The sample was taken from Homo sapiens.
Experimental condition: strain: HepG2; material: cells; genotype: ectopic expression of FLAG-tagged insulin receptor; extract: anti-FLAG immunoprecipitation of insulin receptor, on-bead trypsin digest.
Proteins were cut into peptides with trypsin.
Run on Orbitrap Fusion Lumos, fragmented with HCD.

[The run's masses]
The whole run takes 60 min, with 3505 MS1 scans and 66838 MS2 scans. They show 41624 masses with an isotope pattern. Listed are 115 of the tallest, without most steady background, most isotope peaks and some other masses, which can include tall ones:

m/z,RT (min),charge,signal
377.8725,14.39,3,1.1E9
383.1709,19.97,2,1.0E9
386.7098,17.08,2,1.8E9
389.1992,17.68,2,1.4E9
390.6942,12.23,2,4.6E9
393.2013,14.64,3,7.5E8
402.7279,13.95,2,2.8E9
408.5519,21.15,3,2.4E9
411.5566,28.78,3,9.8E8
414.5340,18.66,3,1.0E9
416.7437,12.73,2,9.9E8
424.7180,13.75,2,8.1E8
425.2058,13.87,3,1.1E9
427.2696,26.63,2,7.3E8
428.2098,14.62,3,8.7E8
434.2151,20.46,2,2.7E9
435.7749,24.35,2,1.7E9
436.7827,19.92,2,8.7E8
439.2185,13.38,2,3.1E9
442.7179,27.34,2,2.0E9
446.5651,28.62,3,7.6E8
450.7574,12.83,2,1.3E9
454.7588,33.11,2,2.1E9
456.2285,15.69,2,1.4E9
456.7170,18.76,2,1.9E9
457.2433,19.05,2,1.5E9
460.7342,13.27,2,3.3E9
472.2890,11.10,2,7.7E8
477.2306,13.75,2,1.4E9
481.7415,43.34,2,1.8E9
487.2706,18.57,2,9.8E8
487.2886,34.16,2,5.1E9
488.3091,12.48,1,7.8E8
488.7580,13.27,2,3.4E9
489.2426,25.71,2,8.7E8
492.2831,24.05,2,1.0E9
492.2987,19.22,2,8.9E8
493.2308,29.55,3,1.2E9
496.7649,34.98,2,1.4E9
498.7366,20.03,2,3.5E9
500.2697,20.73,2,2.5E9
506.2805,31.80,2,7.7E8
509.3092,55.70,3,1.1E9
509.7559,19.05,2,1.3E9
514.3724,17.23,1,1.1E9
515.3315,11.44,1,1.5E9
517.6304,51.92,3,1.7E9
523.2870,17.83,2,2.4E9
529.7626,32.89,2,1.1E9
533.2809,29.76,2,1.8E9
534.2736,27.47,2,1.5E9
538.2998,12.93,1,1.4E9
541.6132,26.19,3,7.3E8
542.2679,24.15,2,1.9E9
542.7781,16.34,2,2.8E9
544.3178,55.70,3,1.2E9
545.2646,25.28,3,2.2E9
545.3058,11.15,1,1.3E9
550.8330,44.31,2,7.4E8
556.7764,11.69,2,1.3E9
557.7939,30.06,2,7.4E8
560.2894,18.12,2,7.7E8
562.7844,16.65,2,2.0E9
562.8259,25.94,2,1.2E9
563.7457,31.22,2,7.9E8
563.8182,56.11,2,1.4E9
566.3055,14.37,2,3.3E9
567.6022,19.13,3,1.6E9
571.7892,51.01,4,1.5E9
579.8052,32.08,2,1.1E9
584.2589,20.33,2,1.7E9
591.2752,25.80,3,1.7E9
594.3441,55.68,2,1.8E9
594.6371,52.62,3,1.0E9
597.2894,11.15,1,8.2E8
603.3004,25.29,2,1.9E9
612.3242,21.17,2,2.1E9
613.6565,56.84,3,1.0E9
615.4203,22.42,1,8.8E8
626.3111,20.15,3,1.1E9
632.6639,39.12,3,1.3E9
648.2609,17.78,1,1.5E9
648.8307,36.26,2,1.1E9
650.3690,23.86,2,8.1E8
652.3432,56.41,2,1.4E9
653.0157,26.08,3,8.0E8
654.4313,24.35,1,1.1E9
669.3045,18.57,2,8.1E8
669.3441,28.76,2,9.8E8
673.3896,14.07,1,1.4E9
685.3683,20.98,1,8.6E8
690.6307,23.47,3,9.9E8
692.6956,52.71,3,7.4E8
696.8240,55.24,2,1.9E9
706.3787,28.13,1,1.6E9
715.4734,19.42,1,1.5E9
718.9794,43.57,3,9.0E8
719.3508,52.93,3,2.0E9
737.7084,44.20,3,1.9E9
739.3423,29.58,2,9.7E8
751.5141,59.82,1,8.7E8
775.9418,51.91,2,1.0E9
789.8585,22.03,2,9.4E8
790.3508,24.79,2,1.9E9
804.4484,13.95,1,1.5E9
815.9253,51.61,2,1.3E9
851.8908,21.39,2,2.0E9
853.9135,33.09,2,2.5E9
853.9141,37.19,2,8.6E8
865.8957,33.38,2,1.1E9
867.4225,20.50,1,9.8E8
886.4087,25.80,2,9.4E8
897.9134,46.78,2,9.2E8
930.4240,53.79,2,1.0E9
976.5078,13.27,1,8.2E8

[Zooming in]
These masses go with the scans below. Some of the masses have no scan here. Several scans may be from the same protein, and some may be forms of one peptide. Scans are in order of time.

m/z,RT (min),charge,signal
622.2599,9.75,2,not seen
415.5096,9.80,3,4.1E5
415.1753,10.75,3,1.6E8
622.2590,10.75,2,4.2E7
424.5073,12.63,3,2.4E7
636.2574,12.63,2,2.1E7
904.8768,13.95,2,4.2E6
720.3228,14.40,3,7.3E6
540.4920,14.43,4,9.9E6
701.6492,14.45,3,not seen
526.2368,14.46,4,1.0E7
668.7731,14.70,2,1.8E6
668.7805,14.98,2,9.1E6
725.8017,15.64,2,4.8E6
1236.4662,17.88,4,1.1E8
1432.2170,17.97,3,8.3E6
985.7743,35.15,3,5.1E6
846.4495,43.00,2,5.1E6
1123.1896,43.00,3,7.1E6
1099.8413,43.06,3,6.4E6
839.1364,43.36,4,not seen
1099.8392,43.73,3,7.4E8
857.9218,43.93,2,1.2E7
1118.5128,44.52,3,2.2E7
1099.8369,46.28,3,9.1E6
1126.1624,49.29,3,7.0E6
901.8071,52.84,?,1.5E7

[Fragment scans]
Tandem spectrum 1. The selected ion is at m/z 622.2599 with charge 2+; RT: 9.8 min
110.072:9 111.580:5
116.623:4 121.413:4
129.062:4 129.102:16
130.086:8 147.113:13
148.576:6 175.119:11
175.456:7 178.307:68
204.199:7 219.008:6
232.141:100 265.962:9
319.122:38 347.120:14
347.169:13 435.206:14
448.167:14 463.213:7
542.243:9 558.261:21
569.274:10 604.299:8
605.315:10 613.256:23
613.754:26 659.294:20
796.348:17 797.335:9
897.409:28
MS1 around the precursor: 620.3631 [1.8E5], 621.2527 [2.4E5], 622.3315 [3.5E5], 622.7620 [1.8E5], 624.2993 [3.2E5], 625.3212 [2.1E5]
Matched peaks: 147.113 -> y1 | 435.206 -> y3 | 659.294 -> y5 | 796.348 -> y6 | 897.409 -> y7 | 542.243 -> y8(2+) | 347.120 -> b2 | 448.167 -> b3 | 129.102 -> y1-H2O | 130.086 -> y1-NH3 | 319.122 -> a2 | 613.256 -> prec-H2O(2+) | 613.754 -> prec-NH3(2+) | 110.072 -> immonium H
Rank 1: C(+57.02)WTHSHC(+57.02)QK, almost certain, 99%
From: Insulin receptor (INSR, P06213)

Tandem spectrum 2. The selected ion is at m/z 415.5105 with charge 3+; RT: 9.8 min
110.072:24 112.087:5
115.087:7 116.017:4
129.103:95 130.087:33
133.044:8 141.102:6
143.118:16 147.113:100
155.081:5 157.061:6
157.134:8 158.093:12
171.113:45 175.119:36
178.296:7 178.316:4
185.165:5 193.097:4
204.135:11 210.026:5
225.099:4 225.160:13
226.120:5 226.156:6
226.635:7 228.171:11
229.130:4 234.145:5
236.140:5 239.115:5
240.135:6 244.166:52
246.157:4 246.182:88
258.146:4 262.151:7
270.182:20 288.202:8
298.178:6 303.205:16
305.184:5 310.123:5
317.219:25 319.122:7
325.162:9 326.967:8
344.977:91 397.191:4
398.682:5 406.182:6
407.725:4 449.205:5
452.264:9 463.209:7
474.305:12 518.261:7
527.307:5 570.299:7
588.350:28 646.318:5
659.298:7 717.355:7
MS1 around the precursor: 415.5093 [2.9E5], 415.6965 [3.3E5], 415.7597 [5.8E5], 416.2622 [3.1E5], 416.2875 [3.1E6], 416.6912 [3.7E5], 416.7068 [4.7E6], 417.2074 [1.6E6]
Matched peaks: 147.113 -> y1 | 659.298 -> y5 | 398.682 -> y6(2+) | 449.205 -> y7(2+) | 129.103 -> y1-H2O | 130.087 -> y1-NH3 | 258.146 -> y2-NH3 | 133.044 -> a1 | 319.122 -> a2 | 110.072 -> immonium H
Rank 1: C(+57.02)WTHSHC(+57.02)QK at M+1, almost certain, 98%
From: Insulin receptor (INSR, P06213)

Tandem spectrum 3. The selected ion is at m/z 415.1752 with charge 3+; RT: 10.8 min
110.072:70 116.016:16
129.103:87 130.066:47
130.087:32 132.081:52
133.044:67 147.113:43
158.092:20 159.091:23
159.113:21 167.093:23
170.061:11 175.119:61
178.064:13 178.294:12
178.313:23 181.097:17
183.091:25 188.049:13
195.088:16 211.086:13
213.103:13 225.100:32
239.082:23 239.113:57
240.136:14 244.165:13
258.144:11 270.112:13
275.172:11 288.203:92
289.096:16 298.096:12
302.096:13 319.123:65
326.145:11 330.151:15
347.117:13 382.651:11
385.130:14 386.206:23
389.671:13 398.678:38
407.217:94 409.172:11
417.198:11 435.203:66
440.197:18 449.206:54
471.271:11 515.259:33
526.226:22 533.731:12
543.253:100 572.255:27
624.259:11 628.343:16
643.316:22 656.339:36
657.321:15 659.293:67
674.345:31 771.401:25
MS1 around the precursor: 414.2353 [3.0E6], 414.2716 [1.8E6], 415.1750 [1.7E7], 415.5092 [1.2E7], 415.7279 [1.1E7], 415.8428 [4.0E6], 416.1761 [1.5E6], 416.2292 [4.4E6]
The same neutral mass as scan 1, in a different charge state. Shared peaks include that scan's b2, y1, y3 and y5.
Matched peaks: 147.113 -> y1 | 275.172 -> y2 | 435.203 -> y3 | 572.255 -> y4 | 659.293 -> y5 | 330.151 -> y5(2+) | 398.678 -> y6(2+) | 449.206 -> y7(2+) | 347.117 -> b2 | 129.103 -> y1-H2O | 130.087 -> y1-NH3 | 258.144 -> y2-NH3 | 389.671 -> y6-H2O(2+) | 440.197 -> y7-H2O(2+) | 533.731 -> y8-NH3(2+) | 133.044 -> a1 | 319.123 -> a2 | 409.172 -> prec-H2O(3+) | 326.145 -> THS internal | 385.130 -> SHC(+57.02) internal | 110.072 -> immonium H | 159.091 -> immonium W
Rank 1: C(+57.02)WTHSHC(+57.02)QK, almost certain, 99%
From: Insulin receptor (INSR, P06213)

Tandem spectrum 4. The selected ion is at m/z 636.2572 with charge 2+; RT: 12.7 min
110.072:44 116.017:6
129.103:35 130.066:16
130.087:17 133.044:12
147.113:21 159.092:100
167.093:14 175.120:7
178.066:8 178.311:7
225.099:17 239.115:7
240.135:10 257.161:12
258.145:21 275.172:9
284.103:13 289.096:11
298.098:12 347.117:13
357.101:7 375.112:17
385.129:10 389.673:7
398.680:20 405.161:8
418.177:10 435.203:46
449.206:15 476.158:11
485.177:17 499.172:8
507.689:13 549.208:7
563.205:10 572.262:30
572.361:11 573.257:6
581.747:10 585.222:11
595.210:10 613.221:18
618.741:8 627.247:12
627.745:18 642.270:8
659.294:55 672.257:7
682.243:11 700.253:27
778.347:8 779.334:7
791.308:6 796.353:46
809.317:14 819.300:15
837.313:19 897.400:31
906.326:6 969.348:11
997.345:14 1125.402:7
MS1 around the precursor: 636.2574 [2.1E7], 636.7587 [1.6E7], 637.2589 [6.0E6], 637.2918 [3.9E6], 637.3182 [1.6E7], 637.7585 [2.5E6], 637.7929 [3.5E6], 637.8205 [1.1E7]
Against scan 1, the neutral mass is about 27.99 Da heavier. Recurring here: that scan's y1, y3, y5, y6 and y7. Moved by the same mass: scan 1's b2 to 375.112, b3 to 476.158.
Matched peaks: 147.113 -> y1 | 275.172 -> y2 | 435.203 -> y3 | 572.262 -> y4 | 659.294 -> y5 | 796.353 -> y6 | 398.680 -> y6(2+) | 897.400 -> y7 | 449.206 -> y7(2+) | 375.112 -> b2 | 476.158 -> b3 | 613.221 -> b4 | 700.253 -> b5 | 837.313 -> b6 | 997.345 -> b7 | 499.172 -> b7(2+) | 1125.402 -> b8 | 563.205 -> b8(2+) | 129.103 -> y1-H2O | 130.087 -> y1-NH3 | 257.161 -> y2-H2O | 258.145 -> y2-NH3 | 418.177 -> y3-NH3 | 642.270 -> y5-NH3 | 778.347 -> y6-H2O | 779.334 -> y6-NH3 | 389.673 -> y6-H2O(2+) | 357.101 -> b2-H2O | 595.210 -> b4-H2O | 682.243 -> b5-H2O | 819.300 -> b6-H2O | 347.117 -> a2 | 585.222 -> a4 | 672.257 -> a5 | 809.317 -> a6 | 969.348 -> a7 | 627.247 -> prec-H2O(2+) | 627.745 -> prec-NH3(2+) | 225.099 -> HS internal | 239.115 -> TH internal | 289.096 -> C(+57.02)Q internal | 298.098 -> HC(+57.02) internal | 385.129 -> SHC(+57.02) internal | 110.072 -> immonium H | 133.044 -> immonium C(cam) | 159.092 -> immonium W
Rank 1: (+27.99)-C(+57.02)WTHSHC(+57.02)QK, highly likely, 90%
From: Insulin receptor (INSR, P06213)

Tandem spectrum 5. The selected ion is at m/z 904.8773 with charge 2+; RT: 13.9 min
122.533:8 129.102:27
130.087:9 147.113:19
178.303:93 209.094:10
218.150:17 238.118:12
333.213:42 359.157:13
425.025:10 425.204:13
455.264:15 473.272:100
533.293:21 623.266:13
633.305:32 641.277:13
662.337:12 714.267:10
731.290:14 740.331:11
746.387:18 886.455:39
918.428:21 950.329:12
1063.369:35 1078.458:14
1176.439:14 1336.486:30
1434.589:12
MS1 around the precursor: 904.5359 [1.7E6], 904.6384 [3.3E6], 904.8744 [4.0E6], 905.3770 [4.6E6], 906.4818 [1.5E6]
Matched peaks: 147.113 -> y1 | 218.150 -> y2 | 473.272 -> y5 | 633.305 -> y6 | 746.387 -> y7 | 918.428 -> y9 | 1078.458 -> y10 | 359.157 -> b3 | 731.290 -> b6 | 1063.369 -> b9 | 1176.439 -> b10 | 1336.486 -> b11 | 129.102 -> y1-H2O | 130.087 -> y1-NH3 | 455.264 -> y5-H2O | 714.267 -> b6-NH3
Rank 1: KDDNEEC(+57.02)GDIC(+57.02)PGTAK, almost certain, 99%
From: Insulin receptor (INSR, P06213)

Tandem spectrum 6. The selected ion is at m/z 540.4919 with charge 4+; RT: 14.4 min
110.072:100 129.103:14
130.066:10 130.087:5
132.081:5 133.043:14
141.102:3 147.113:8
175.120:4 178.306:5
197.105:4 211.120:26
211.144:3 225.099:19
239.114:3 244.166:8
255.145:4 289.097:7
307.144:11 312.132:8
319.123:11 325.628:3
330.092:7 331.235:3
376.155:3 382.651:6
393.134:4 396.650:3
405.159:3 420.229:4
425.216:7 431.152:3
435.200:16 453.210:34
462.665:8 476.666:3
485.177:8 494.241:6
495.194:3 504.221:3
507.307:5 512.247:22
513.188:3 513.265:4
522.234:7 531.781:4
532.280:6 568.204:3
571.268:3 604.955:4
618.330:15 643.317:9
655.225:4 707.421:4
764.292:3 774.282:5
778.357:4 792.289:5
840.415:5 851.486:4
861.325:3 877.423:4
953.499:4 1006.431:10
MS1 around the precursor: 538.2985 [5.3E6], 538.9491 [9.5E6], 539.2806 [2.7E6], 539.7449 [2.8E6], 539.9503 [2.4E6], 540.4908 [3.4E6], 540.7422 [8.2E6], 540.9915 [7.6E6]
Matched peaks: 147.113 -> y1 | 307.144 -> y2 | 420.229 -> y3 | 618.330 -> y5 | 778.357 -> y6 | 877.423 -> y7 | 531.781 -> y8(2+) | 571.268 -> y13(3+) | 604.955 -> y14(3+) | 405.159 -> b6(2+) | 485.177 -> b7(2+) | 129.103 -> y1-H2O | 130.087 -> y1-NH3 | 133.043 -> a1 | 319.123 -> a2 | 513.188 -> SHC(+57.02)Q internal | 110.072 -> immonium H
Rank 1: C(+57.02)WTHSHC(+57.02)QK(+57.02)VC(+57.02)PTIC(+57.02)K, highly likely, 85%; or anything else, less likely, 15%
From: Insulin receptor (INSR, P06213)

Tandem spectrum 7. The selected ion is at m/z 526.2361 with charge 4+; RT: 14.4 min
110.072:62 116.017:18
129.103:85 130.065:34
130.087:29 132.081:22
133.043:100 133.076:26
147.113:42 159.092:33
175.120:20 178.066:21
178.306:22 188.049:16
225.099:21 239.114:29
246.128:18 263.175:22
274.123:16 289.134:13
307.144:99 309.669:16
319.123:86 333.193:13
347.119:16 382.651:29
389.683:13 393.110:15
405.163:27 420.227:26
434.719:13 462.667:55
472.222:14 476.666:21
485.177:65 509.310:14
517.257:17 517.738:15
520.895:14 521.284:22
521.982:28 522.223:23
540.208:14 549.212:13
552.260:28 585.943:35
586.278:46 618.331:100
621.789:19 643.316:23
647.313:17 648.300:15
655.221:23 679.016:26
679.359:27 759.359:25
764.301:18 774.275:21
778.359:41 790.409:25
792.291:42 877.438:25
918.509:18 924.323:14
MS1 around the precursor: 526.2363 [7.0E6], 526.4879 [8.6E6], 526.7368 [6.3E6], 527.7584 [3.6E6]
Compared with scan 6, the neutral mass is about 57.02 Da lighter. Shared peaks include that scan's b6(2+), b7(2+), y1, y2, y3, y5, y6 and y7. Moved by the same mass, divided by the ion's charge: that scan's y13(3+) to 552.260, y14(3+) to 585.943.
Matched peaks: 147.113 -> y1 | 307.144 -> y2 | 420.227 -> y3 | 521.284 -> y4 | 618.331 -> y5 | 309.669 -> y5(2+) | 778.359 -> y6 | 389.683 -> y6(2+) | 877.438 -> y7 | 647.313 -> y10(2+) | 759.359 -> y12(2+) | 552.260 -> y13(3+) | 585.943 -> y14(3+) | 347.119 -> b2 | 405.163 -> b6(2+) | 485.177 -> b7(2+) | 549.212 -> b8(2+) | 129.103 -> y1-H2O | 130.087 -> y1-NH3 | 289.134 -> y2-H2O | 540.208 -> b8-H2O(2+) | 133.043 -> a1 | 319.123 -> a2 | 521.982 -> prec-NH3(4+) | 225.099 -> HS internal | 239.114 -> TH internal | 246.128 -> IC(+57.02)-CO internal | 274.123 -> IC(+57.02) internal | 472.222 -> C(+57.02)PTI internal | 110.072 -> immonium H | 159.092 -> immonium W | 586.278 -> y14(3+) iso1
Rank 1: C(+57.02)WTHSHC(+57.02)QKVC(+57.02)PTIC(+57.02)K, almost certain, 99%
From: Insulin receptor (INSR, P06213)

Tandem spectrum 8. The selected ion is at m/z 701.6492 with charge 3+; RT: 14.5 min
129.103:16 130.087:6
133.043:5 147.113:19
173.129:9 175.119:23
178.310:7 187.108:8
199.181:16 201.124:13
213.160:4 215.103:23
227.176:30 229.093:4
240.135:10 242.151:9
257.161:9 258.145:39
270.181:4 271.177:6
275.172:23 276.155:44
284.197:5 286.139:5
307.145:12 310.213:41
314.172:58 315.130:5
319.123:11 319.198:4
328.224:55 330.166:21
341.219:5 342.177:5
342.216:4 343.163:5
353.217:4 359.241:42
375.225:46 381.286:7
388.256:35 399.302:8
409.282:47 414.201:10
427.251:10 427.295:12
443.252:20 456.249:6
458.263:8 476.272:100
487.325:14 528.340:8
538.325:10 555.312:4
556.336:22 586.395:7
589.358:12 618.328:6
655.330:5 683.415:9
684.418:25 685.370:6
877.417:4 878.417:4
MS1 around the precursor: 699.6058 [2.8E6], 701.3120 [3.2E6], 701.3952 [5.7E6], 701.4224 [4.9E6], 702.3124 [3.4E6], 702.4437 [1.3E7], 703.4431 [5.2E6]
Matched peaks: 147.113 -> y1 | 307.145 -> y2 | 618.328 -> y5 | 877.417 -> y7 | 878.417 -> y14(2+) | 129.103 -> y1-H2O | 130.087 -> y1-NH3 | 133.043 -> a1 | 319.123 -> a2
Rank 1: C(+57.02)WTHSHC(+57.02)QKVC(+57.02)PTIC(+57.02)K at M+1, about even, 55%; or anything else, about even, 45%
From: Insulin receptor (INSR, P06213), if the peptide is right

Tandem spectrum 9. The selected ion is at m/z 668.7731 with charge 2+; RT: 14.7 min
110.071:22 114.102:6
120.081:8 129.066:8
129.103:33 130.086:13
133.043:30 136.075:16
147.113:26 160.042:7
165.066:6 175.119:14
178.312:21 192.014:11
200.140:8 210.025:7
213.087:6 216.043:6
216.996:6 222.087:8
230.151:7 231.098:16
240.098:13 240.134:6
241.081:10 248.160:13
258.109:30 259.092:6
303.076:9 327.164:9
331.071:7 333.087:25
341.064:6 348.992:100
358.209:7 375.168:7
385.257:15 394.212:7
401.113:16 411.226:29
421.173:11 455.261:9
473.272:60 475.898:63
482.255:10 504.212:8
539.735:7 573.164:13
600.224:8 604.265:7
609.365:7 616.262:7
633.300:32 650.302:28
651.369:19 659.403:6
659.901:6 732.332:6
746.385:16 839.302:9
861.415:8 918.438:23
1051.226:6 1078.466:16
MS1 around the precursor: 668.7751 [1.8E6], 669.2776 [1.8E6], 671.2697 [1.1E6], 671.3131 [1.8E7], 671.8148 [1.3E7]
Relative to scan 5, the neutral mass is about 472.21 Da lighter. The peaks in common include that scan's y1, y5, y6, y7, y9 and y10.
Matched peaks: 147.113 -> y1 | 473.272 -> y5 | 633.300 -> y6 | 746.385 -> y7 | 861.415 -> y8 | 918.438 -> y9 | 1078.466 -> y10 | 539.735 -> y10(2+) | 604.265 -> y11(2+) | 259.092 -> b2 | 129.103 -> y1-H2O | 130.086 -> y1-NH3 | 200.140 -> y2-H2O | 358.209 -> y4-H2O | 455.261 -> y5-H2O | 241.081 -> b2-H2O | 401.113 -> b3-H2O | 573.164 -> b5-H2O | 231.098 -> a2 | 327.164 -> PGTA internal | 333.087 -> C(+57.02)GD internal | 133.043 -> immonium C(cam)
Rank 1: EEC(+57.02)GDIC(+57.02)PGTAK, highly likely, 90%
From: Insulin receptor (INSR, P06213)

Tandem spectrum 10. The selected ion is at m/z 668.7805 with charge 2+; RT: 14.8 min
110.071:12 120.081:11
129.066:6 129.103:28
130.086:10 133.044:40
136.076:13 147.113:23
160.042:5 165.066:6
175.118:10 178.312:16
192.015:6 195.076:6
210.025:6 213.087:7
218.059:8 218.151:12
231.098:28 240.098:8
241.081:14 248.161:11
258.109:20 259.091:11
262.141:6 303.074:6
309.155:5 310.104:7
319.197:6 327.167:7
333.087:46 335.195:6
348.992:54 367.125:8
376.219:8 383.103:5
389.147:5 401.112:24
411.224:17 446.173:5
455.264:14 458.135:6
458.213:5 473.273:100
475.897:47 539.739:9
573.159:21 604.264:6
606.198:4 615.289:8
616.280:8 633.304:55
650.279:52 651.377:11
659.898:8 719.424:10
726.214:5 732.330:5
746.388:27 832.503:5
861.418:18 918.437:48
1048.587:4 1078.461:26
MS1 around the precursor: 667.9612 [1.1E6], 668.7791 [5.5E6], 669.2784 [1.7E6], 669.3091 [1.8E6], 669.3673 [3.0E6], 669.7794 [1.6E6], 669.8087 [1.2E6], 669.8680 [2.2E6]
Same precursor as scan 9 and at about the same time. Recurring here: that scan's y5, y6, y7, y8, y9, y10, y10(2+) and y11(2+).
Matched peaks: 147.113 -> y1 | 218.151 -> y2 | 319.197 -> y3 | 376.219 -> y4 | 473.273 -> y5 | 633.304 -> y6 | 746.388 -> y7 | 861.418 -> y8 | 918.437 -> y9 | 1078.461 -> y10 | 539.739 -> y10(2+) | 604.264 -> y11(2+) | 259.091 -> b2 | 129.103 -> y1-H2O | 130.086 -> y1-NH3 | 455.264 -> y5-H2O | 615.289 -> y6-H2O | 616.280 -> y6-NH3 | 241.081 -> b2-H2O | 401.112 -> b3-H2O | 458.135 -> b4-H2O | 573.159 -> b5-H2O | 231.098 -> a2 | 218.059 -> C(+57.02)G internal | 327.167 -> PGTA internal | 333.087 -> C(+57.02)GD internal | 389.147 -> DIC(+57.02) internal | 446.173 -> C(+57.02)GDI internal | 133.044 -> immonium C(cam)
Rank 1: EEC(+57.02)GDIC(+57.02)PGTAK, almost certain, 99%
From: Insulin receptor (INSR, P06213)

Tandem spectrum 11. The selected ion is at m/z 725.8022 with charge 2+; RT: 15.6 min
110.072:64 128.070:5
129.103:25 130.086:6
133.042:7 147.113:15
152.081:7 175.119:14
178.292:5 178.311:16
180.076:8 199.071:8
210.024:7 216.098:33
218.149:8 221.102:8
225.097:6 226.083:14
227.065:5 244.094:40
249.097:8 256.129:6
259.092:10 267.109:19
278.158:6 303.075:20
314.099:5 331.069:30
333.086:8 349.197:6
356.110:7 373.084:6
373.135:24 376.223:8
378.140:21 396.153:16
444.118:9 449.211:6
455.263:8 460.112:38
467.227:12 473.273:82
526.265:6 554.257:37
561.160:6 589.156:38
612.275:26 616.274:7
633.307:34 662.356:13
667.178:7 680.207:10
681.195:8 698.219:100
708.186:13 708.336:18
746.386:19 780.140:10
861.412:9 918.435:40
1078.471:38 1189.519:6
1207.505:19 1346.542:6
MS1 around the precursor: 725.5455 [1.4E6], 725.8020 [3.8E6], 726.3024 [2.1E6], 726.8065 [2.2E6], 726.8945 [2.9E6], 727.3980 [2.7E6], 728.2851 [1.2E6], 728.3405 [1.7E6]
Relative to scan 10, the neutral mass is about 114.04 Da heavier. Recurring here: that scan's y2, y4, y5, y6, y7, y8, y9 and y10. Moved by the same mass: scan 10's b2 to 373.135 (b3 here).
Matched peaks: 147.113 -> y1 | 218.149 -> y2 | 376.223 -> y4 | 473.273 -> y5 | 633.307 -> y6 | 746.386 -> y7 | 861.412 -> y8 | 918.435 -> y9 | 1078.471 -> y10 | 1207.505 -> y11 | 244.094 -> b2 | 373.135 -> b3 | 129.103 -> y1-H2O | 130.086 -> y1-NH3 | 455.263 -> y5-H2O | 616.274 -> y6-NH3 | 1189.519 -> y11-H2O | 226.083 -> b2-H2O | 227.065 -> b2-NH3 | 356.110 -> b3-NH3 | 216.098 -> a2 | 256.129 -> PGT internal | 333.086 -> C(+57.02)GD internal | 133.042 -> immonium C(cam)
Rank 1: NEEC(+57.02)GDIC(+57.02)PGTAK, almost certain, 99%
From: Insulin receptor (INSR, P06213)

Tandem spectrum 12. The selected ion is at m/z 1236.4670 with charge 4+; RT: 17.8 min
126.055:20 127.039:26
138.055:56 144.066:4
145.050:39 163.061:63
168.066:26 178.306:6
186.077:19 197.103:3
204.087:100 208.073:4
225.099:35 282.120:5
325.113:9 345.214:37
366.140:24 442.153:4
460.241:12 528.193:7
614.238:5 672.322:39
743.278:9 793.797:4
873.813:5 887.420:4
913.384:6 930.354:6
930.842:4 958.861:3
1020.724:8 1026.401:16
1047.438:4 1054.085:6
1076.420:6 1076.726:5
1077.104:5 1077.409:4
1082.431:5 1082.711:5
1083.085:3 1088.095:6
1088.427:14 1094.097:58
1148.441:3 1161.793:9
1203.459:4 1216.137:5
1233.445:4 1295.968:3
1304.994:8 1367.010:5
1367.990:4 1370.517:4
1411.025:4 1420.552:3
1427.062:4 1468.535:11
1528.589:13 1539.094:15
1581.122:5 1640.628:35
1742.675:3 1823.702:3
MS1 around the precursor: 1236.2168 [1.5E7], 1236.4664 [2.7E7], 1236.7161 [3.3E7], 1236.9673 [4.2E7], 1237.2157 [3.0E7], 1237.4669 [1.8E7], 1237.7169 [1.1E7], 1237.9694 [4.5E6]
Matched peaks: 345.214 -> y3 | 460.241 -> y4 | 672.322 -> y6 | 887.420 -> y8 | 1047.438 -> y9 | 1427.062 -> y25(2+) | 225.099 -> b2 | 282.120 -> b3 | 442.153 -> b4 | 614.238 -> b6 | 743.278 -> b7 | 913.384 -> b9 | 1233.445 -> b11 | 1370.517 -> b12 | 793.797 -> b14(2+) | 873.813 -> b15(2+) | 930.354 -> b16(2+) | 958.861 -> b17(2+) | 1203.459 -> b21(2+) | 1367.010 -> b24(2+) | 197.103 -> a2 | 138.055 -> HexNAc fragment | 144.066 -> HexNAc fragment | 168.066 -> HexNAc-2H2O | 186.077 -> HexNAc-H2O | 204.087 -> HexNAc | 366.140 -> HexHexNAc | 528.193 -> Hex2HexNAc | 1026.401 -> Y0(3+) | 1094.097 -> Y1(3+) | 1161.793 -> Y2(3+) | 1539.094 -> Y0(2+) | 1640.628 -> Y1(2+)
Rank 1: SHGC(+57.02)TAEGLC(+57.02)C(+57.02)HSEC(+57.02)LGN(+1864.63)C(+57.02)SQPDDPTK at M+1, highly likely, 90%
From: Insulin receptor (INSR, P06213)

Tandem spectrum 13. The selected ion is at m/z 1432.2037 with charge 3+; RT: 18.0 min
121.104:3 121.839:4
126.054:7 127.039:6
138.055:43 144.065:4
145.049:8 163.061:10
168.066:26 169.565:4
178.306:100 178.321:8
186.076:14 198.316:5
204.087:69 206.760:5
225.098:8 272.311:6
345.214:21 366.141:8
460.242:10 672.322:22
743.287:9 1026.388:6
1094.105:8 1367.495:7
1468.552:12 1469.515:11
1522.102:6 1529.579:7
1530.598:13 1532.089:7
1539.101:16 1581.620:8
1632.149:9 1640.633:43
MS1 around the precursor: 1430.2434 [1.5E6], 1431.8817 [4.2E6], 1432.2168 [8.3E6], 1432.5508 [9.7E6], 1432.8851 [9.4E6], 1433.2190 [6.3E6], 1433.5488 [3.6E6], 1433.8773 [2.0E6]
Matched peaks: nothing assigned
Rank 1: no reliable match

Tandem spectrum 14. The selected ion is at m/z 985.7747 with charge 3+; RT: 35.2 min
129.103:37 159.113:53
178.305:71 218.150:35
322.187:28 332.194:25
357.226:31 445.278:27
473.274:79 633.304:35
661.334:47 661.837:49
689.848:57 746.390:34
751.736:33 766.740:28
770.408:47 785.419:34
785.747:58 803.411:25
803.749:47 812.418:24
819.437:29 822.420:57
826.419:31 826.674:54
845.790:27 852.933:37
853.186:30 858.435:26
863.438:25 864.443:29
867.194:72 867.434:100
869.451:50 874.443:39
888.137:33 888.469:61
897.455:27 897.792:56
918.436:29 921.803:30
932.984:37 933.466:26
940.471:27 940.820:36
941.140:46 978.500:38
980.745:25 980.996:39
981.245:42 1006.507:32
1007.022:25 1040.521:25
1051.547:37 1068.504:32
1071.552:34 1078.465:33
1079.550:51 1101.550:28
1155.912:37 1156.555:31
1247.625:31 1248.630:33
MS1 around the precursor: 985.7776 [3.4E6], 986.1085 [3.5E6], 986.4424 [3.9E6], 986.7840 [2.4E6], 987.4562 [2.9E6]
Against scan 5, this peptide measures about 1146.56 Da heavier. Recurring here: that scan's y2, y5, y6, y7, y9 and y10.
Matched peaks: 218.150 -> y2 | 473.274 -> y5 | 633.304 -> y6 | 746.390 -> y7 | 918.436 -> y9 | 1078.465 -> y10 | 129.103 -> y1-H2O | 159.113 -> a2
Rank 1: SVEDNYIVLNKDDNEEC(+57.02)GDIC(+57.02)PGTAK, about even, 60%; or anything else, about even, 40%
From: Insulin receptor (INSR, P06213), if the peptide is right

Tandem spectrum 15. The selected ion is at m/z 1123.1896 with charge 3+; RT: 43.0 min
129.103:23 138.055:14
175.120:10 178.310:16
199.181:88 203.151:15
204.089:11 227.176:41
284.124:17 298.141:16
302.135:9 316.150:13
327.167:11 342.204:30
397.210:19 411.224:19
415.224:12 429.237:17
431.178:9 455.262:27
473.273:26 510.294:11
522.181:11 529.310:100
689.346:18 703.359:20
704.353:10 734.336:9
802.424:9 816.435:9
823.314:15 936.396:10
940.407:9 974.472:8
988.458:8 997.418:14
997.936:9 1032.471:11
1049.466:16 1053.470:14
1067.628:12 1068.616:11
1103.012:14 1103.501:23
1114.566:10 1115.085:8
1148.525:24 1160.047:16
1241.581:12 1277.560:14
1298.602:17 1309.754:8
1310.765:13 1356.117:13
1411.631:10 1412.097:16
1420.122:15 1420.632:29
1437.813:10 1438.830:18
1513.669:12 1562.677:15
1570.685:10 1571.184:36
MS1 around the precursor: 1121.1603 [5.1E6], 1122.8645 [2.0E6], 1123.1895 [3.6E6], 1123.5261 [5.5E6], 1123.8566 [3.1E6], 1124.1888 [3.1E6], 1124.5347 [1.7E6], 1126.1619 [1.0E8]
Matched peaks: 940.407 -> y18(2+) | 997.418 -> y19(2+) | 1103.501 -> y21(2+) | 1160.047 -> y22(2+) | 1241.581 -> y23(2+) | 1298.602 -> y24(2+) | 1356.117 -> y25(2+) | 1420.632 -> y26(2+) | 1513.669 -> y28(2+) | 1571.184 -> y29(2+) | 227.176 -> b2 | 342.204 -> b3 | 429.237 -> b4 | 1049.466 -> b9 | 129.103 -> y1-H2O | 1411.631 -> y26-H2O(2+) | 1562.677 -> y29-NH3(2+) | 411.224 -> b4-H2O | 510.294 -> b5-H2O | 1032.471 -> b9-NH3 | 199.181 -> a2 | 284.124 -> DSV-H2O internal | 298.141 -> LDS-H2O internal | 302.135 -> DSV internal | 316.150 -> LDS internal | 327.167 -> PGTA internal | 431.178 -> DSVE internal | 455.262 -> PGTAK internal | 522.181 -> EDNY internal
Rank 1: ILDSVEDNYIVLNKDDNEECGDICPGTAKGK, highly likely, 90%
From: Insulin receptor (INSR, P06213)

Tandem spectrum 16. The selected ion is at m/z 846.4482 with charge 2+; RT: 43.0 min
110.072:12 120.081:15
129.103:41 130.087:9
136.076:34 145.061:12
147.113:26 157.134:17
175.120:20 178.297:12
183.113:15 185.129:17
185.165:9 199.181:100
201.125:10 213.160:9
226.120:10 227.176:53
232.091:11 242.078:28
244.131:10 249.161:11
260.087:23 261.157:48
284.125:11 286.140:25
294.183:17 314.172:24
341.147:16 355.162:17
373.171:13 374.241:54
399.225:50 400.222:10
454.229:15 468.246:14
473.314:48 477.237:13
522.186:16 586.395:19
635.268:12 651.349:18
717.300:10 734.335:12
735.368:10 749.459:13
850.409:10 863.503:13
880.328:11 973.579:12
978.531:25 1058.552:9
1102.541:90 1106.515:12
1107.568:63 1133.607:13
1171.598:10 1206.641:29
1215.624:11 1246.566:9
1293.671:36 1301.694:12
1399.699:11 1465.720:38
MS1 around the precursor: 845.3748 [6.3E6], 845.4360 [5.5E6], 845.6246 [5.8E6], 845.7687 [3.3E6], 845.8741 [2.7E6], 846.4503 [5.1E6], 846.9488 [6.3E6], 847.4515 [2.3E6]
Matched peaks: 147.113 -> y1 | 261.157 -> y2 | 374.241 -> y3 | 473.314 -> y4 | 586.395 -> y5 | 749.459 -> y6 | 863.503 -> y7 | 978.531 -> y8 | 1107.568 -> y9 | 1206.641 -> y10 | 1293.671 -> y11 | 1465.720 -> y12 | 227.176 -> b2 | 399.225 -> b3 | 129.103 -> y1-H2O | 130.087 -> y1-NH3 | 244.131 -> y2-NH3 | 468.246 -> b4-H2O | 199.181 -> a2 | 185.165 -> IV-CO internal | 213.160 -> IV internal | 242.078 -> D(+57.02)S-H2O internal | 260.087 -> D(+57.02)S internal | 286.140 -> LD(+57.02) internal | 355.162 -> LD(+57.02)S-H2O internal | 373.171 -> LD(+57.02)S internal | 522.186 -> EDNY internal | 136.076 -> immonium Y
Rank 1: ILD(+57.02)SVEDNYIVLNK, highly likely, 90%
From: Insulin receptor (INSR, P06213)

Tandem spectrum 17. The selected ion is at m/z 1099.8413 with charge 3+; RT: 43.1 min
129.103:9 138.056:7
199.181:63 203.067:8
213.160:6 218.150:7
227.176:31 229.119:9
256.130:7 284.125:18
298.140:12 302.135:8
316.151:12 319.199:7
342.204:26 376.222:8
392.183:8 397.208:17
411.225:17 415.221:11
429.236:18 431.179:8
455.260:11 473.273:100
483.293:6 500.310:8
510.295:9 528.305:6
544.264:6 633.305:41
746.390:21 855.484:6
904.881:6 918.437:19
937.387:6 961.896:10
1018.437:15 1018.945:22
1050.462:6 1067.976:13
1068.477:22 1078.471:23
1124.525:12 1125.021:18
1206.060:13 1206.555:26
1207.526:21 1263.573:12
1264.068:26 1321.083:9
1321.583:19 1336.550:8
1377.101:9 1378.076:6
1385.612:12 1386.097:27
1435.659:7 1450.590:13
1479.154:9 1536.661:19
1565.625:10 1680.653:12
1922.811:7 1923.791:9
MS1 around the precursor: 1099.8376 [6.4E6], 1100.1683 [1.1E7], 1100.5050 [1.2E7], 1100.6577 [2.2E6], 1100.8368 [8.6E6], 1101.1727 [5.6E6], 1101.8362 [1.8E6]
Relative to scan 15, this peptide measures about 70.04 Da lighter. The peaks in common include that scan's b2, b3 and b4. Moved by the same mass, divided by the ion's charge: scan 15's y24(2+) to 1263.573 (y22(2+) here), y25(2+) to 1321.083 (y23(2+) here), y26(2+) to 1385.612 (y24(2+) here).
Matched peaks: 218.150 -> y2 | 319.199 -> y3 | 376.222 -> y4 | 473.273 -> y5 | 633.305 -> y6 | 746.390 -> y7 | 918.437 -> y9 | 1078.471 -> y10 | 1207.526 -> y11 | 1336.550 -> y12 | 1450.590 -> y13 | 1565.625 -> y14 | 1680.653 -> y15 | 904.881 -> y16(2+) | 1922.811 -> y17 | 961.896 -> y17(2+) | 1018.437 -> y18(2+) | 1067.976 -> y19(2+) | 1124.525 -> y20(2+) | 1206.060 -> y21(2+) | 1263.573 -> y22(2+) | 1321.083 -> y23(2+) | 1385.612 -> y24(2+) | 227.176 -> b2 | 342.204 -> b3 | 429.236 -> b4 | 528.305 -> b5 | 1050.462 -> b9 | 129.103 -> y1-H2O | 455.260 -> y5-H2O | 1377.101 -> y24-NH3(2+) | 411.225 -> b4-H2O | 510.295 -> b5-H2O | 199.181 -> a2 | 500.310 -> a5 | 203.067 -> DS internal | 213.160 -> IV internal | 229.119 -> LD internal | 256.130 -> PGT internal | 284.125 -> DSV-H2O internal | 298.140 -> LDS-H2O internal | 302.135 -> DSV internal | 316.151 -> LDS internal | 392.183 -> N(+0.98)YI internal | 415.221 -> LDSV internal | 431.179 -> DSVE internal | 1018.945 -> y18(2+) iso1 | 1068.477 -> y19(2+) iso1 | 1125.021 -> y20(2+) iso1 | 1206.555 -> y21(2+) iso1 | 1264.068 -> y22(2+) iso1 | 1321.583 -> y23(2+) iso1
Rank 1: ILDSVEDN(+0.98)YIVLNKDDNEEC(+57.02)GDIC(+57.02)PGTAK, highly likely, 85%; or anything else, less likely, 15%
From: Insulin receptor (INSR, P06213)

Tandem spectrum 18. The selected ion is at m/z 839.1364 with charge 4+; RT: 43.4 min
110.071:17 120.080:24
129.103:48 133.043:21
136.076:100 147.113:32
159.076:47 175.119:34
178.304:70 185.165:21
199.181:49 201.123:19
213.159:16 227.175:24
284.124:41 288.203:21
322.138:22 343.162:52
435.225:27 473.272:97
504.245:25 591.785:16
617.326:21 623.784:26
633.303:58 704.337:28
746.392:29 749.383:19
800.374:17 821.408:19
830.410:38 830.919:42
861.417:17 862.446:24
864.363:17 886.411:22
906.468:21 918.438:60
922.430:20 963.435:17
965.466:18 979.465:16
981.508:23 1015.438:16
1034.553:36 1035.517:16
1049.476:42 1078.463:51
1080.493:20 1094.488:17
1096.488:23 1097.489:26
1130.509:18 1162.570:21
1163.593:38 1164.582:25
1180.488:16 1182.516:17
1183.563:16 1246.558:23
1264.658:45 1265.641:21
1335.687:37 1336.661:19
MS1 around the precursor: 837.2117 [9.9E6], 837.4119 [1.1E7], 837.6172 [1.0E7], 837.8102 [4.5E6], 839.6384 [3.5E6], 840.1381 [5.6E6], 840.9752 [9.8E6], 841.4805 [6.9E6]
Matched peaks: 147.113 -> y1 | 473.272 -> y5 | 633.303 -> y6 | 746.392 -> y7 | 861.417 -> y8 | 918.438 -> y9 | 1078.463 -> y10 | 1096.488 -> y19(2+) | 227.175 -> b2 | 886.411 -> b8 | 1049.476 -> b9 | 1162.570 -> b10 | 129.103 -> y1-H2O | 201.123 -> y2-NH3 | 199.181 -> a2 | 133.043 -> immonium C(cam) | 136.076 -> immonium Y
Rank 1: ILDSVEDNYIVLNKD(+57.02)DNEEC(+57.02)GDIC(+57.02)PGTAK, less likely, 10%; or ILDSVEDNYIVLNKDD(+57.02)NEEC(+57.02)GDIC(+57.02)PGTAK, less likely, 10%; or ILDSVEDNYIVLNKDDNEE(+57.02)C(+57.02)GDIC(+57.02)PGTAK, less likely, 5%; or ILDSVEDNYIVLNKDDNE(+57.02)EC(+57.02)GDIC(+57.02)PGTAK, less likely, 5%; or anything else, more likely than not, 70%
The doubt is over which residue is modified.
From: Insulin receptor (INSR, P06213), if the peptide is right

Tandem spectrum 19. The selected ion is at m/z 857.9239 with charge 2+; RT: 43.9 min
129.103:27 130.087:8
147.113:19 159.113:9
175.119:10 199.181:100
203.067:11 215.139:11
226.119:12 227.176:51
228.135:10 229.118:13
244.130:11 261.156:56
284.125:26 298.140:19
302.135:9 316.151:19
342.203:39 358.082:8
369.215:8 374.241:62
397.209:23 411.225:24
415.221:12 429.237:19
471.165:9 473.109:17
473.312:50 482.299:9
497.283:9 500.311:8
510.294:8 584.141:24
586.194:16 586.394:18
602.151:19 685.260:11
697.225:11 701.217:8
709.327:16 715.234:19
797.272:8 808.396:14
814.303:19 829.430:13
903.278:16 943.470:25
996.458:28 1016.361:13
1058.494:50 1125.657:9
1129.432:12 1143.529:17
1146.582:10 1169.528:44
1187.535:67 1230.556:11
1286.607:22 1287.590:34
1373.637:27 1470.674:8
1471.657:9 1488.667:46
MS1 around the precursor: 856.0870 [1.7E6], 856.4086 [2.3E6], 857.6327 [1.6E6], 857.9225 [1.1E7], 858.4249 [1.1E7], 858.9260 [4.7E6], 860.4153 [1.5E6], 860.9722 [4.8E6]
Compared with scan 16, this peptide measures about 22.95 Da heavier. Recurring here: that scan's b2, y1, y2, y3, y4 and y5. Shifted by that mass: that scan's y12 to 1488.667.
Matched peaks: 147.113 -> y1 | 261.156 -> y2 | 374.241 -> y3 | 473.312 -> y4 | 586.394 -> y5 | 829.430 -> y6 | 943.470 -> y7 | 1058.494 -> y8 | 1187.535 -> y9 | 1286.607 -> y10 | 1373.637 -> y11 | 1488.667 -> y12 | 227.176 -> b2 | 342.203 -> b3 | 429.237 -> b4 | 129.103 -> y1-H2O | 130.087 -> y1-NH3 | 244.130 -> y2-NH3 | 1169.528 -> y9-H2O | 411.225 -> b4-H2O | 510.294 -> b5-H2O | 199.181 -> a2 | 203.067 -> DS internal | 228.135 -> LN internal | 229.118 -> LD internal | 284.125 -> DSV-H2O internal | 298.140 -> LDS-H2O internal | 302.135 -> DSV internal | 316.151 -> LDS internal | 358.082 -> NY(+79.97) internal | 415.221 -> LDSV internal | 471.165 -> NY(+79.97)I internal | 473.109 -> DNY(+79.97) internal | 586.194 -> DNY(+79.97)I internal | 602.151 -> EDNY(+79.97) internal
Rank 1: ILDSVEDNY(+79.97)IVLNK, almost certain, 99%
From: Insulin receptor (INSR, P06213)

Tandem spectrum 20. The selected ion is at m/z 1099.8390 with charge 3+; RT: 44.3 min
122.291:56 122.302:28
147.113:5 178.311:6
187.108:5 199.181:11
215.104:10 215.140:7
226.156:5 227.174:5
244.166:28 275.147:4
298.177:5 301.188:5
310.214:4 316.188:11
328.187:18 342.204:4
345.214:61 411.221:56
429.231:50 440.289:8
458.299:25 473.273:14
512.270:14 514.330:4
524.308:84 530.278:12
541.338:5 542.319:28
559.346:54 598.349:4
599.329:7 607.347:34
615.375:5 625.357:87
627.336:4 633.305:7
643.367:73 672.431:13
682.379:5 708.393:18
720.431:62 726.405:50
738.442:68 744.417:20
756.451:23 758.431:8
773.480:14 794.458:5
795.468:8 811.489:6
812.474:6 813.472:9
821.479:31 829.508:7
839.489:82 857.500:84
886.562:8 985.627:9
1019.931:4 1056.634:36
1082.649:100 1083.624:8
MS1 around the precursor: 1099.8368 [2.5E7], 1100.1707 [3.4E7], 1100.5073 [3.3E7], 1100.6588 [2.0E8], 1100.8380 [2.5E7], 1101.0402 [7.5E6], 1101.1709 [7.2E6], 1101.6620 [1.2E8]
Matched peaks: 147.113 -> y1 | 473.273 -> y5 | 633.305 -> y6 | 227.174 -> b2 | 342.204 -> b3 | 429.231 -> b4 | 301.188 -> y3-H2O | 411.221 -> b4-H2O | 199.181 -> a2
Rank 1: ILDSVEDNYIVLNKDDNEEC(+57.02)GDIC(+57.02)PGTAK at M+1, about even, 40%; or anything else, about even, 60%
From: Insulin receptor (INSR, P06213), if the peptide is right

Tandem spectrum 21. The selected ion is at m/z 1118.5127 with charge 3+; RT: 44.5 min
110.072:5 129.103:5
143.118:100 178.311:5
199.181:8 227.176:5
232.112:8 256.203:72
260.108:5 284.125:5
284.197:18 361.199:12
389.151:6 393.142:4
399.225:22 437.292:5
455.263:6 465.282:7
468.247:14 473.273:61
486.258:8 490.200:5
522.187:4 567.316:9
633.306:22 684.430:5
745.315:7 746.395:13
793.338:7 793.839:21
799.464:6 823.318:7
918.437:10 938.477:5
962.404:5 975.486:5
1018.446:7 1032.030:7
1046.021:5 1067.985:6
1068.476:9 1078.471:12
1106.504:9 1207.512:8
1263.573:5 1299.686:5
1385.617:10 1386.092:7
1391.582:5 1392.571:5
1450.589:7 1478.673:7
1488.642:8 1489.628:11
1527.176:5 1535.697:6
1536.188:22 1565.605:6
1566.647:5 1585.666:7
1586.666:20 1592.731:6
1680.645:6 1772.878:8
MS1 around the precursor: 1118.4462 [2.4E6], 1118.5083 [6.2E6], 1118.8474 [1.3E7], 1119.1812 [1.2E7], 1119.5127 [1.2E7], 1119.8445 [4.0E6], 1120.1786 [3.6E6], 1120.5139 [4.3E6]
Compared with scan 17, this peptide measures about 56.01 Da heavier. Recurring here: that scan's y9, y10, y11, y13, y14, y15, y18(2+) and y19(2+).
Matched peaks: 473.273 -> y5 | 633.306 -> y6 | 746.395 -> y7 | 918.437 -> y9 | 1078.471 -> y10 | 1207.512 -> y11 | 1450.589 -> y13 | 1565.605 -> y14 | 1680.645 -> y15 | 1018.446 -> y18(2+) | 1067.985 -> y19(2+) | 1535.697 -> y27(2+) | 284.197 -> b2 | 399.225 -> b3 | 486.258 -> b4 | 1106.504 -> b9 | 129.103 -> y1-H2O | 455.263 -> y5-H2O | 1527.176 -> y27-NH3(2+) | 468.247 -> b4-H2O | 567.316 -> b5-H2O | 143.118 -> a1 | 256.203 -> a2 | 389.151 -> DIC(+57.02) internal | 393.142 -> DNY internal | 522.187 -> EDNY internal
Rank 1: (+57.02)-ILDSVEDNYIVLNKDDNEEC(+57.02)GDIC(+57.02)PGTAK, about even, 60%; or ILD(+57.02)SVEDNYIVLNKDDNEEC(+57.02)GDIC(+57.02)PGTAK, less likely, 10%; or anything else, less likely, 30%
The doubt is over which residue is modified.
From: Insulin receptor (INSR, P06213), if the peptide is right

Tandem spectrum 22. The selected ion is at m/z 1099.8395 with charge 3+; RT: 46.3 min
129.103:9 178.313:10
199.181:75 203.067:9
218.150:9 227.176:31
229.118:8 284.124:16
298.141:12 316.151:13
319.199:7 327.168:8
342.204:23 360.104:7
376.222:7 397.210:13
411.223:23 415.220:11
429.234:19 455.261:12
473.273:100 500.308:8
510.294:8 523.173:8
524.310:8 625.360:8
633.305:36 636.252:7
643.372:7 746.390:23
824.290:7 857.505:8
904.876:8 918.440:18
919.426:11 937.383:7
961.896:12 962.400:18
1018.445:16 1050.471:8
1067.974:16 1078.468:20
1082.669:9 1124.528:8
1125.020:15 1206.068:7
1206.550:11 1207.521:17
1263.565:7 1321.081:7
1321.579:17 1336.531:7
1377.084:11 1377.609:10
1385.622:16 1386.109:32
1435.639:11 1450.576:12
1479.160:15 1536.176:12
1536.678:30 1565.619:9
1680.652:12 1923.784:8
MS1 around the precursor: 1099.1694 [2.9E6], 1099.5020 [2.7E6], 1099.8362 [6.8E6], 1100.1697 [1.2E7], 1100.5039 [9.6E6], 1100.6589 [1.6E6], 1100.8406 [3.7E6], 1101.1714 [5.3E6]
Same precursor as scan 17, but 3 min later. The peaks in common include scan 17's y17(2+), y18(2+), y19(2+), y20(2+), y21(2+), y22(2+), y23(2+) and y24(2+).
Matched peaks: 218.150 -> y2 | 319.199 -> y3 | 376.222 -> y4 | 473.273 -> y5 | 633.305 -> y6 | 746.390 -> y7 | 918.440 -> y9 | 1078.468 -> y10 | 1207.521 -> y11 | 1450.576 -> y13 | 1565.619 -> y14 | 1680.652 -> y15 | 904.876 -> y16(2+) | 961.896 -> y17(2+) | 1018.445 -> y18(2+) | 1067.974 -> y19(2+) | 1124.528 -> y20(2+) | 1206.068 -> y21(2+) | 1263.565 -> y22(2+) | 1321.081 -> y23(2+) | 1385.622 -> y24(2+) | 1536.176 -> y27(2+) | 227.176 -> b2 | 342.204 -> b3 | 429.234 -> b4 | 1050.471 -> b9 | 129.103 -> y1-H2O | 455.261 -> y5-H2O | 1377.084 -> y24-NH3(2+) | 411.223 -> b4-H2O | 510.294 -> b5-H2O | 199.181 -> a2 | 203.067 -> DS internal | 229.118 -> LD internal | 298.141 -> LDS-H2O internal | 316.151 -> LDS internal | 327.168 -> PGTA internal | 360.104 -> EDN(+0.98) internal | 415.220 -> LDSV internal | 962.400 -> y17(2+) iso1 | 1125.020 -> y20(2+) iso1 | 1321.579 -> y23(2+) iso1 | 1536.678 -> y27(2+) iso1
Rank 1: ILDSVEDN(+0.98)YIVLNKDDNEEC(+57.02)GDIC(+57.02)PGTAK, highly likely, 95%
From: Insulin receptor (INSR, P06213)

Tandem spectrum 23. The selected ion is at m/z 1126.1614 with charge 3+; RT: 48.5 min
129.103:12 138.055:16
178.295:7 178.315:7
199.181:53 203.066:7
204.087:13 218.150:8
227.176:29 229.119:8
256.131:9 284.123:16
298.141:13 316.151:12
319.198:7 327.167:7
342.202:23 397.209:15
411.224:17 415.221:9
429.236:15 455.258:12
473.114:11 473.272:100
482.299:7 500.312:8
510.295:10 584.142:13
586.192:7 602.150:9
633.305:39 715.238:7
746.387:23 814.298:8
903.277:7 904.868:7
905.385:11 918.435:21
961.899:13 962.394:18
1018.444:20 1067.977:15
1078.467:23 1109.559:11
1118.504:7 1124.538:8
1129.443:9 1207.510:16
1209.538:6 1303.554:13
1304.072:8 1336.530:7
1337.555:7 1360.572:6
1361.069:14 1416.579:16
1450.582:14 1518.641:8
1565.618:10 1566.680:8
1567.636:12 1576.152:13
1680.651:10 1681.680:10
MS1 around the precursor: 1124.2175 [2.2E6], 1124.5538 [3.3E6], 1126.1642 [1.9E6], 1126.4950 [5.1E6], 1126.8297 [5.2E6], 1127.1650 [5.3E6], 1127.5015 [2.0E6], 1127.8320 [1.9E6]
Against scan 19, this peptide measures about 1661.63 Da heavier. Recurring here: that scan's b2, b3 and b4.
Matched peaks: 218.150 -> y2 | 319.198 -> y3 | 473.272 -> y5 | 633.305 -> y6 | 746.387 -> y7 | 918.435 -> y9 | 1078.467 -> y10 | 1207.510 -> y11 | 1450.582 -> y13 | 1565.618 -> y14 | 1680.651 -> y15 | 904.868 -> y16(2+) | 961.899 -> y17(2+) | 1018.444 -> y18(2+) | 1067.977 -> y19(2+) | 1360.572 -> y23(2+) | 227.176 -> b2 | 342.202 -> b3 | 429.236 -> b4 | 1129.443 -> b9 | 129.103 -> y1-H2O | 455.258 -> y5-H2O | 1416.579 -> y24-NH3(2+) | 411.224 -> b4-H2O | 510.295 -> b5-H2O | 199.181 -> a2 | 203.066 -> DS internal | 229.119 -> LD internal | 256.131 -> PGT internal | 298.141 -> LDS-H2O internal | 316.151 -> LDS internal | 327.167 -> PGTA internal | 415.221 -> LDSV internal | 586.192 -> DNY(+79.97)I internal | 602.150 -> EDNY(+79.97) internal | 962.394 -> y17(2+) iso1 | 1361.069 -> y23(2+) iso1
Rank 1: ILDSVEDNY(+79.97)IVLNKDDNEEC(+57.02)GDIC(+57.02)PGTAK, highly likely, 90%
From: Insulin receptor (INSR, P06213)

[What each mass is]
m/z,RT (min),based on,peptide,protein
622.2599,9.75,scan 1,C(+57.02)WTHSHC(+57.02)QK,INSR
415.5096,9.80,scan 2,C(+57.02)WTHSHC(+57.02)QK at M+1,INSR
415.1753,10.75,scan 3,C(+57.02)WTHSHC(+57.02)QK,INSR
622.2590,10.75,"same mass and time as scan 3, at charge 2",C(+57.02)WTHSHC(+57.02)QK,INSR
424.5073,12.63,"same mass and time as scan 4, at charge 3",(+27.99)-C(+57.02)WTHSHC(+57.02)QK,INSR
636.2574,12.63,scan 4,(+27.99)-C(+57.02)WTHSHC(+57.02)QK,INSR
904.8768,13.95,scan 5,KDDNEEC(+57.02)GDIC(+57.02)PGTAK,INSR
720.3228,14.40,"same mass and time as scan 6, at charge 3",C(+57.02)WTHSHC(+57.02)QK(+57.02)VC(+57.02)PTIC(+57.02)K,INSR
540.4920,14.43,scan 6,C(+57.02)WTHSHC(+57.02)QK(+57.02)VC(+57.02)PTIC(+57.02)K,INSR
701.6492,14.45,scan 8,C(+57.02)WTHSHC(+57.02)QKVC(+57.02)PTIC(+57.02)K at M+1 (uncertain),"INSR, if the peptide is right"
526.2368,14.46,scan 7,C(+57.02)WTHSHC(+57.02)QKVC(+57.02)PTIC(+57.02)K,INSR
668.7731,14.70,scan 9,EEC(+57.02)GDIC(+57.02)PGTAK,INSR
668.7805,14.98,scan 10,EEC(+57.02)GDIC(+57.02)PGTAK,INSR
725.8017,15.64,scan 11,NEEC(+57.02)GDIC(+57.02)PGTAK,INSR
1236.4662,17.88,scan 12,SHGC(+57.02)TAEGLC(+57.02)C(+57.02)HSEC(+57.02)LGN(+1864.63)C(+57.02)SQPDDPTK at M+1,INSR
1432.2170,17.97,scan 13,no label,-
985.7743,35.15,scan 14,SVEDNYIVLNKDDNEEC(+57.02)GDIC(+57.02)PGTAK (uncertain),"INSR, if the peptide is right"
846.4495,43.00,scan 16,ILD(+57.02)SVEDNYIVLNK,INSR
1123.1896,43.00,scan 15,ILDSVEDNYIVLNKDDNEECGDICPGTAKGK,INSR
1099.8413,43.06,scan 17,ILDSVEDN(+0.98)YIVLNKDDNEEC(+57.02)GDIC(+57.02)PGTAK,INSR
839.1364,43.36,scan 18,ILDSVEDNYIVLNKD(+57.02)DNEEC(+57.02)GDIC(+57.02)PGTAK (only a guess),"INSR, if the peptide is right"
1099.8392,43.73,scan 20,ILDSVEDNYIVLNKDDNEEC(+57.02)GDIC(+57.02)PGTAK at M+1 (only a guess),"INSR, if the peptide is right"
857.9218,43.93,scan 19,ILDSVEDNY(+79.97)IVLNK,INSR
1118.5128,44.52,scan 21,(+57.02)-ILDSVEDNYIVLNKDDNEEC(+57.02)GDIC(+57.02)PGTAK (uncertain),"INSR, if the peptide is right"
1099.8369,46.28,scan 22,ILDSVEDN(+0.98)YIVLNKDDNEEC(+57.02)GDIC(+57.02)PGTAK,INSR
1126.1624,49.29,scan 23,ILDSVEDNY(+79.97)IVLNKDDNEEC(+57.02)GDIC(+57.02)PGTAK,INSR
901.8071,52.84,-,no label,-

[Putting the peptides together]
- Scans 1, 2, 3, 4, 5, 6, 7, 9, 10, 11, 12, 15, 16, 17, 19, 22 and 23: 9 peptides of Insulin receptor (INSR, P06213). These scans cover residues 163-193 and 209-251 of its 1382 residues. Scans 8, 14, 18, 20 and 21 may belong here too.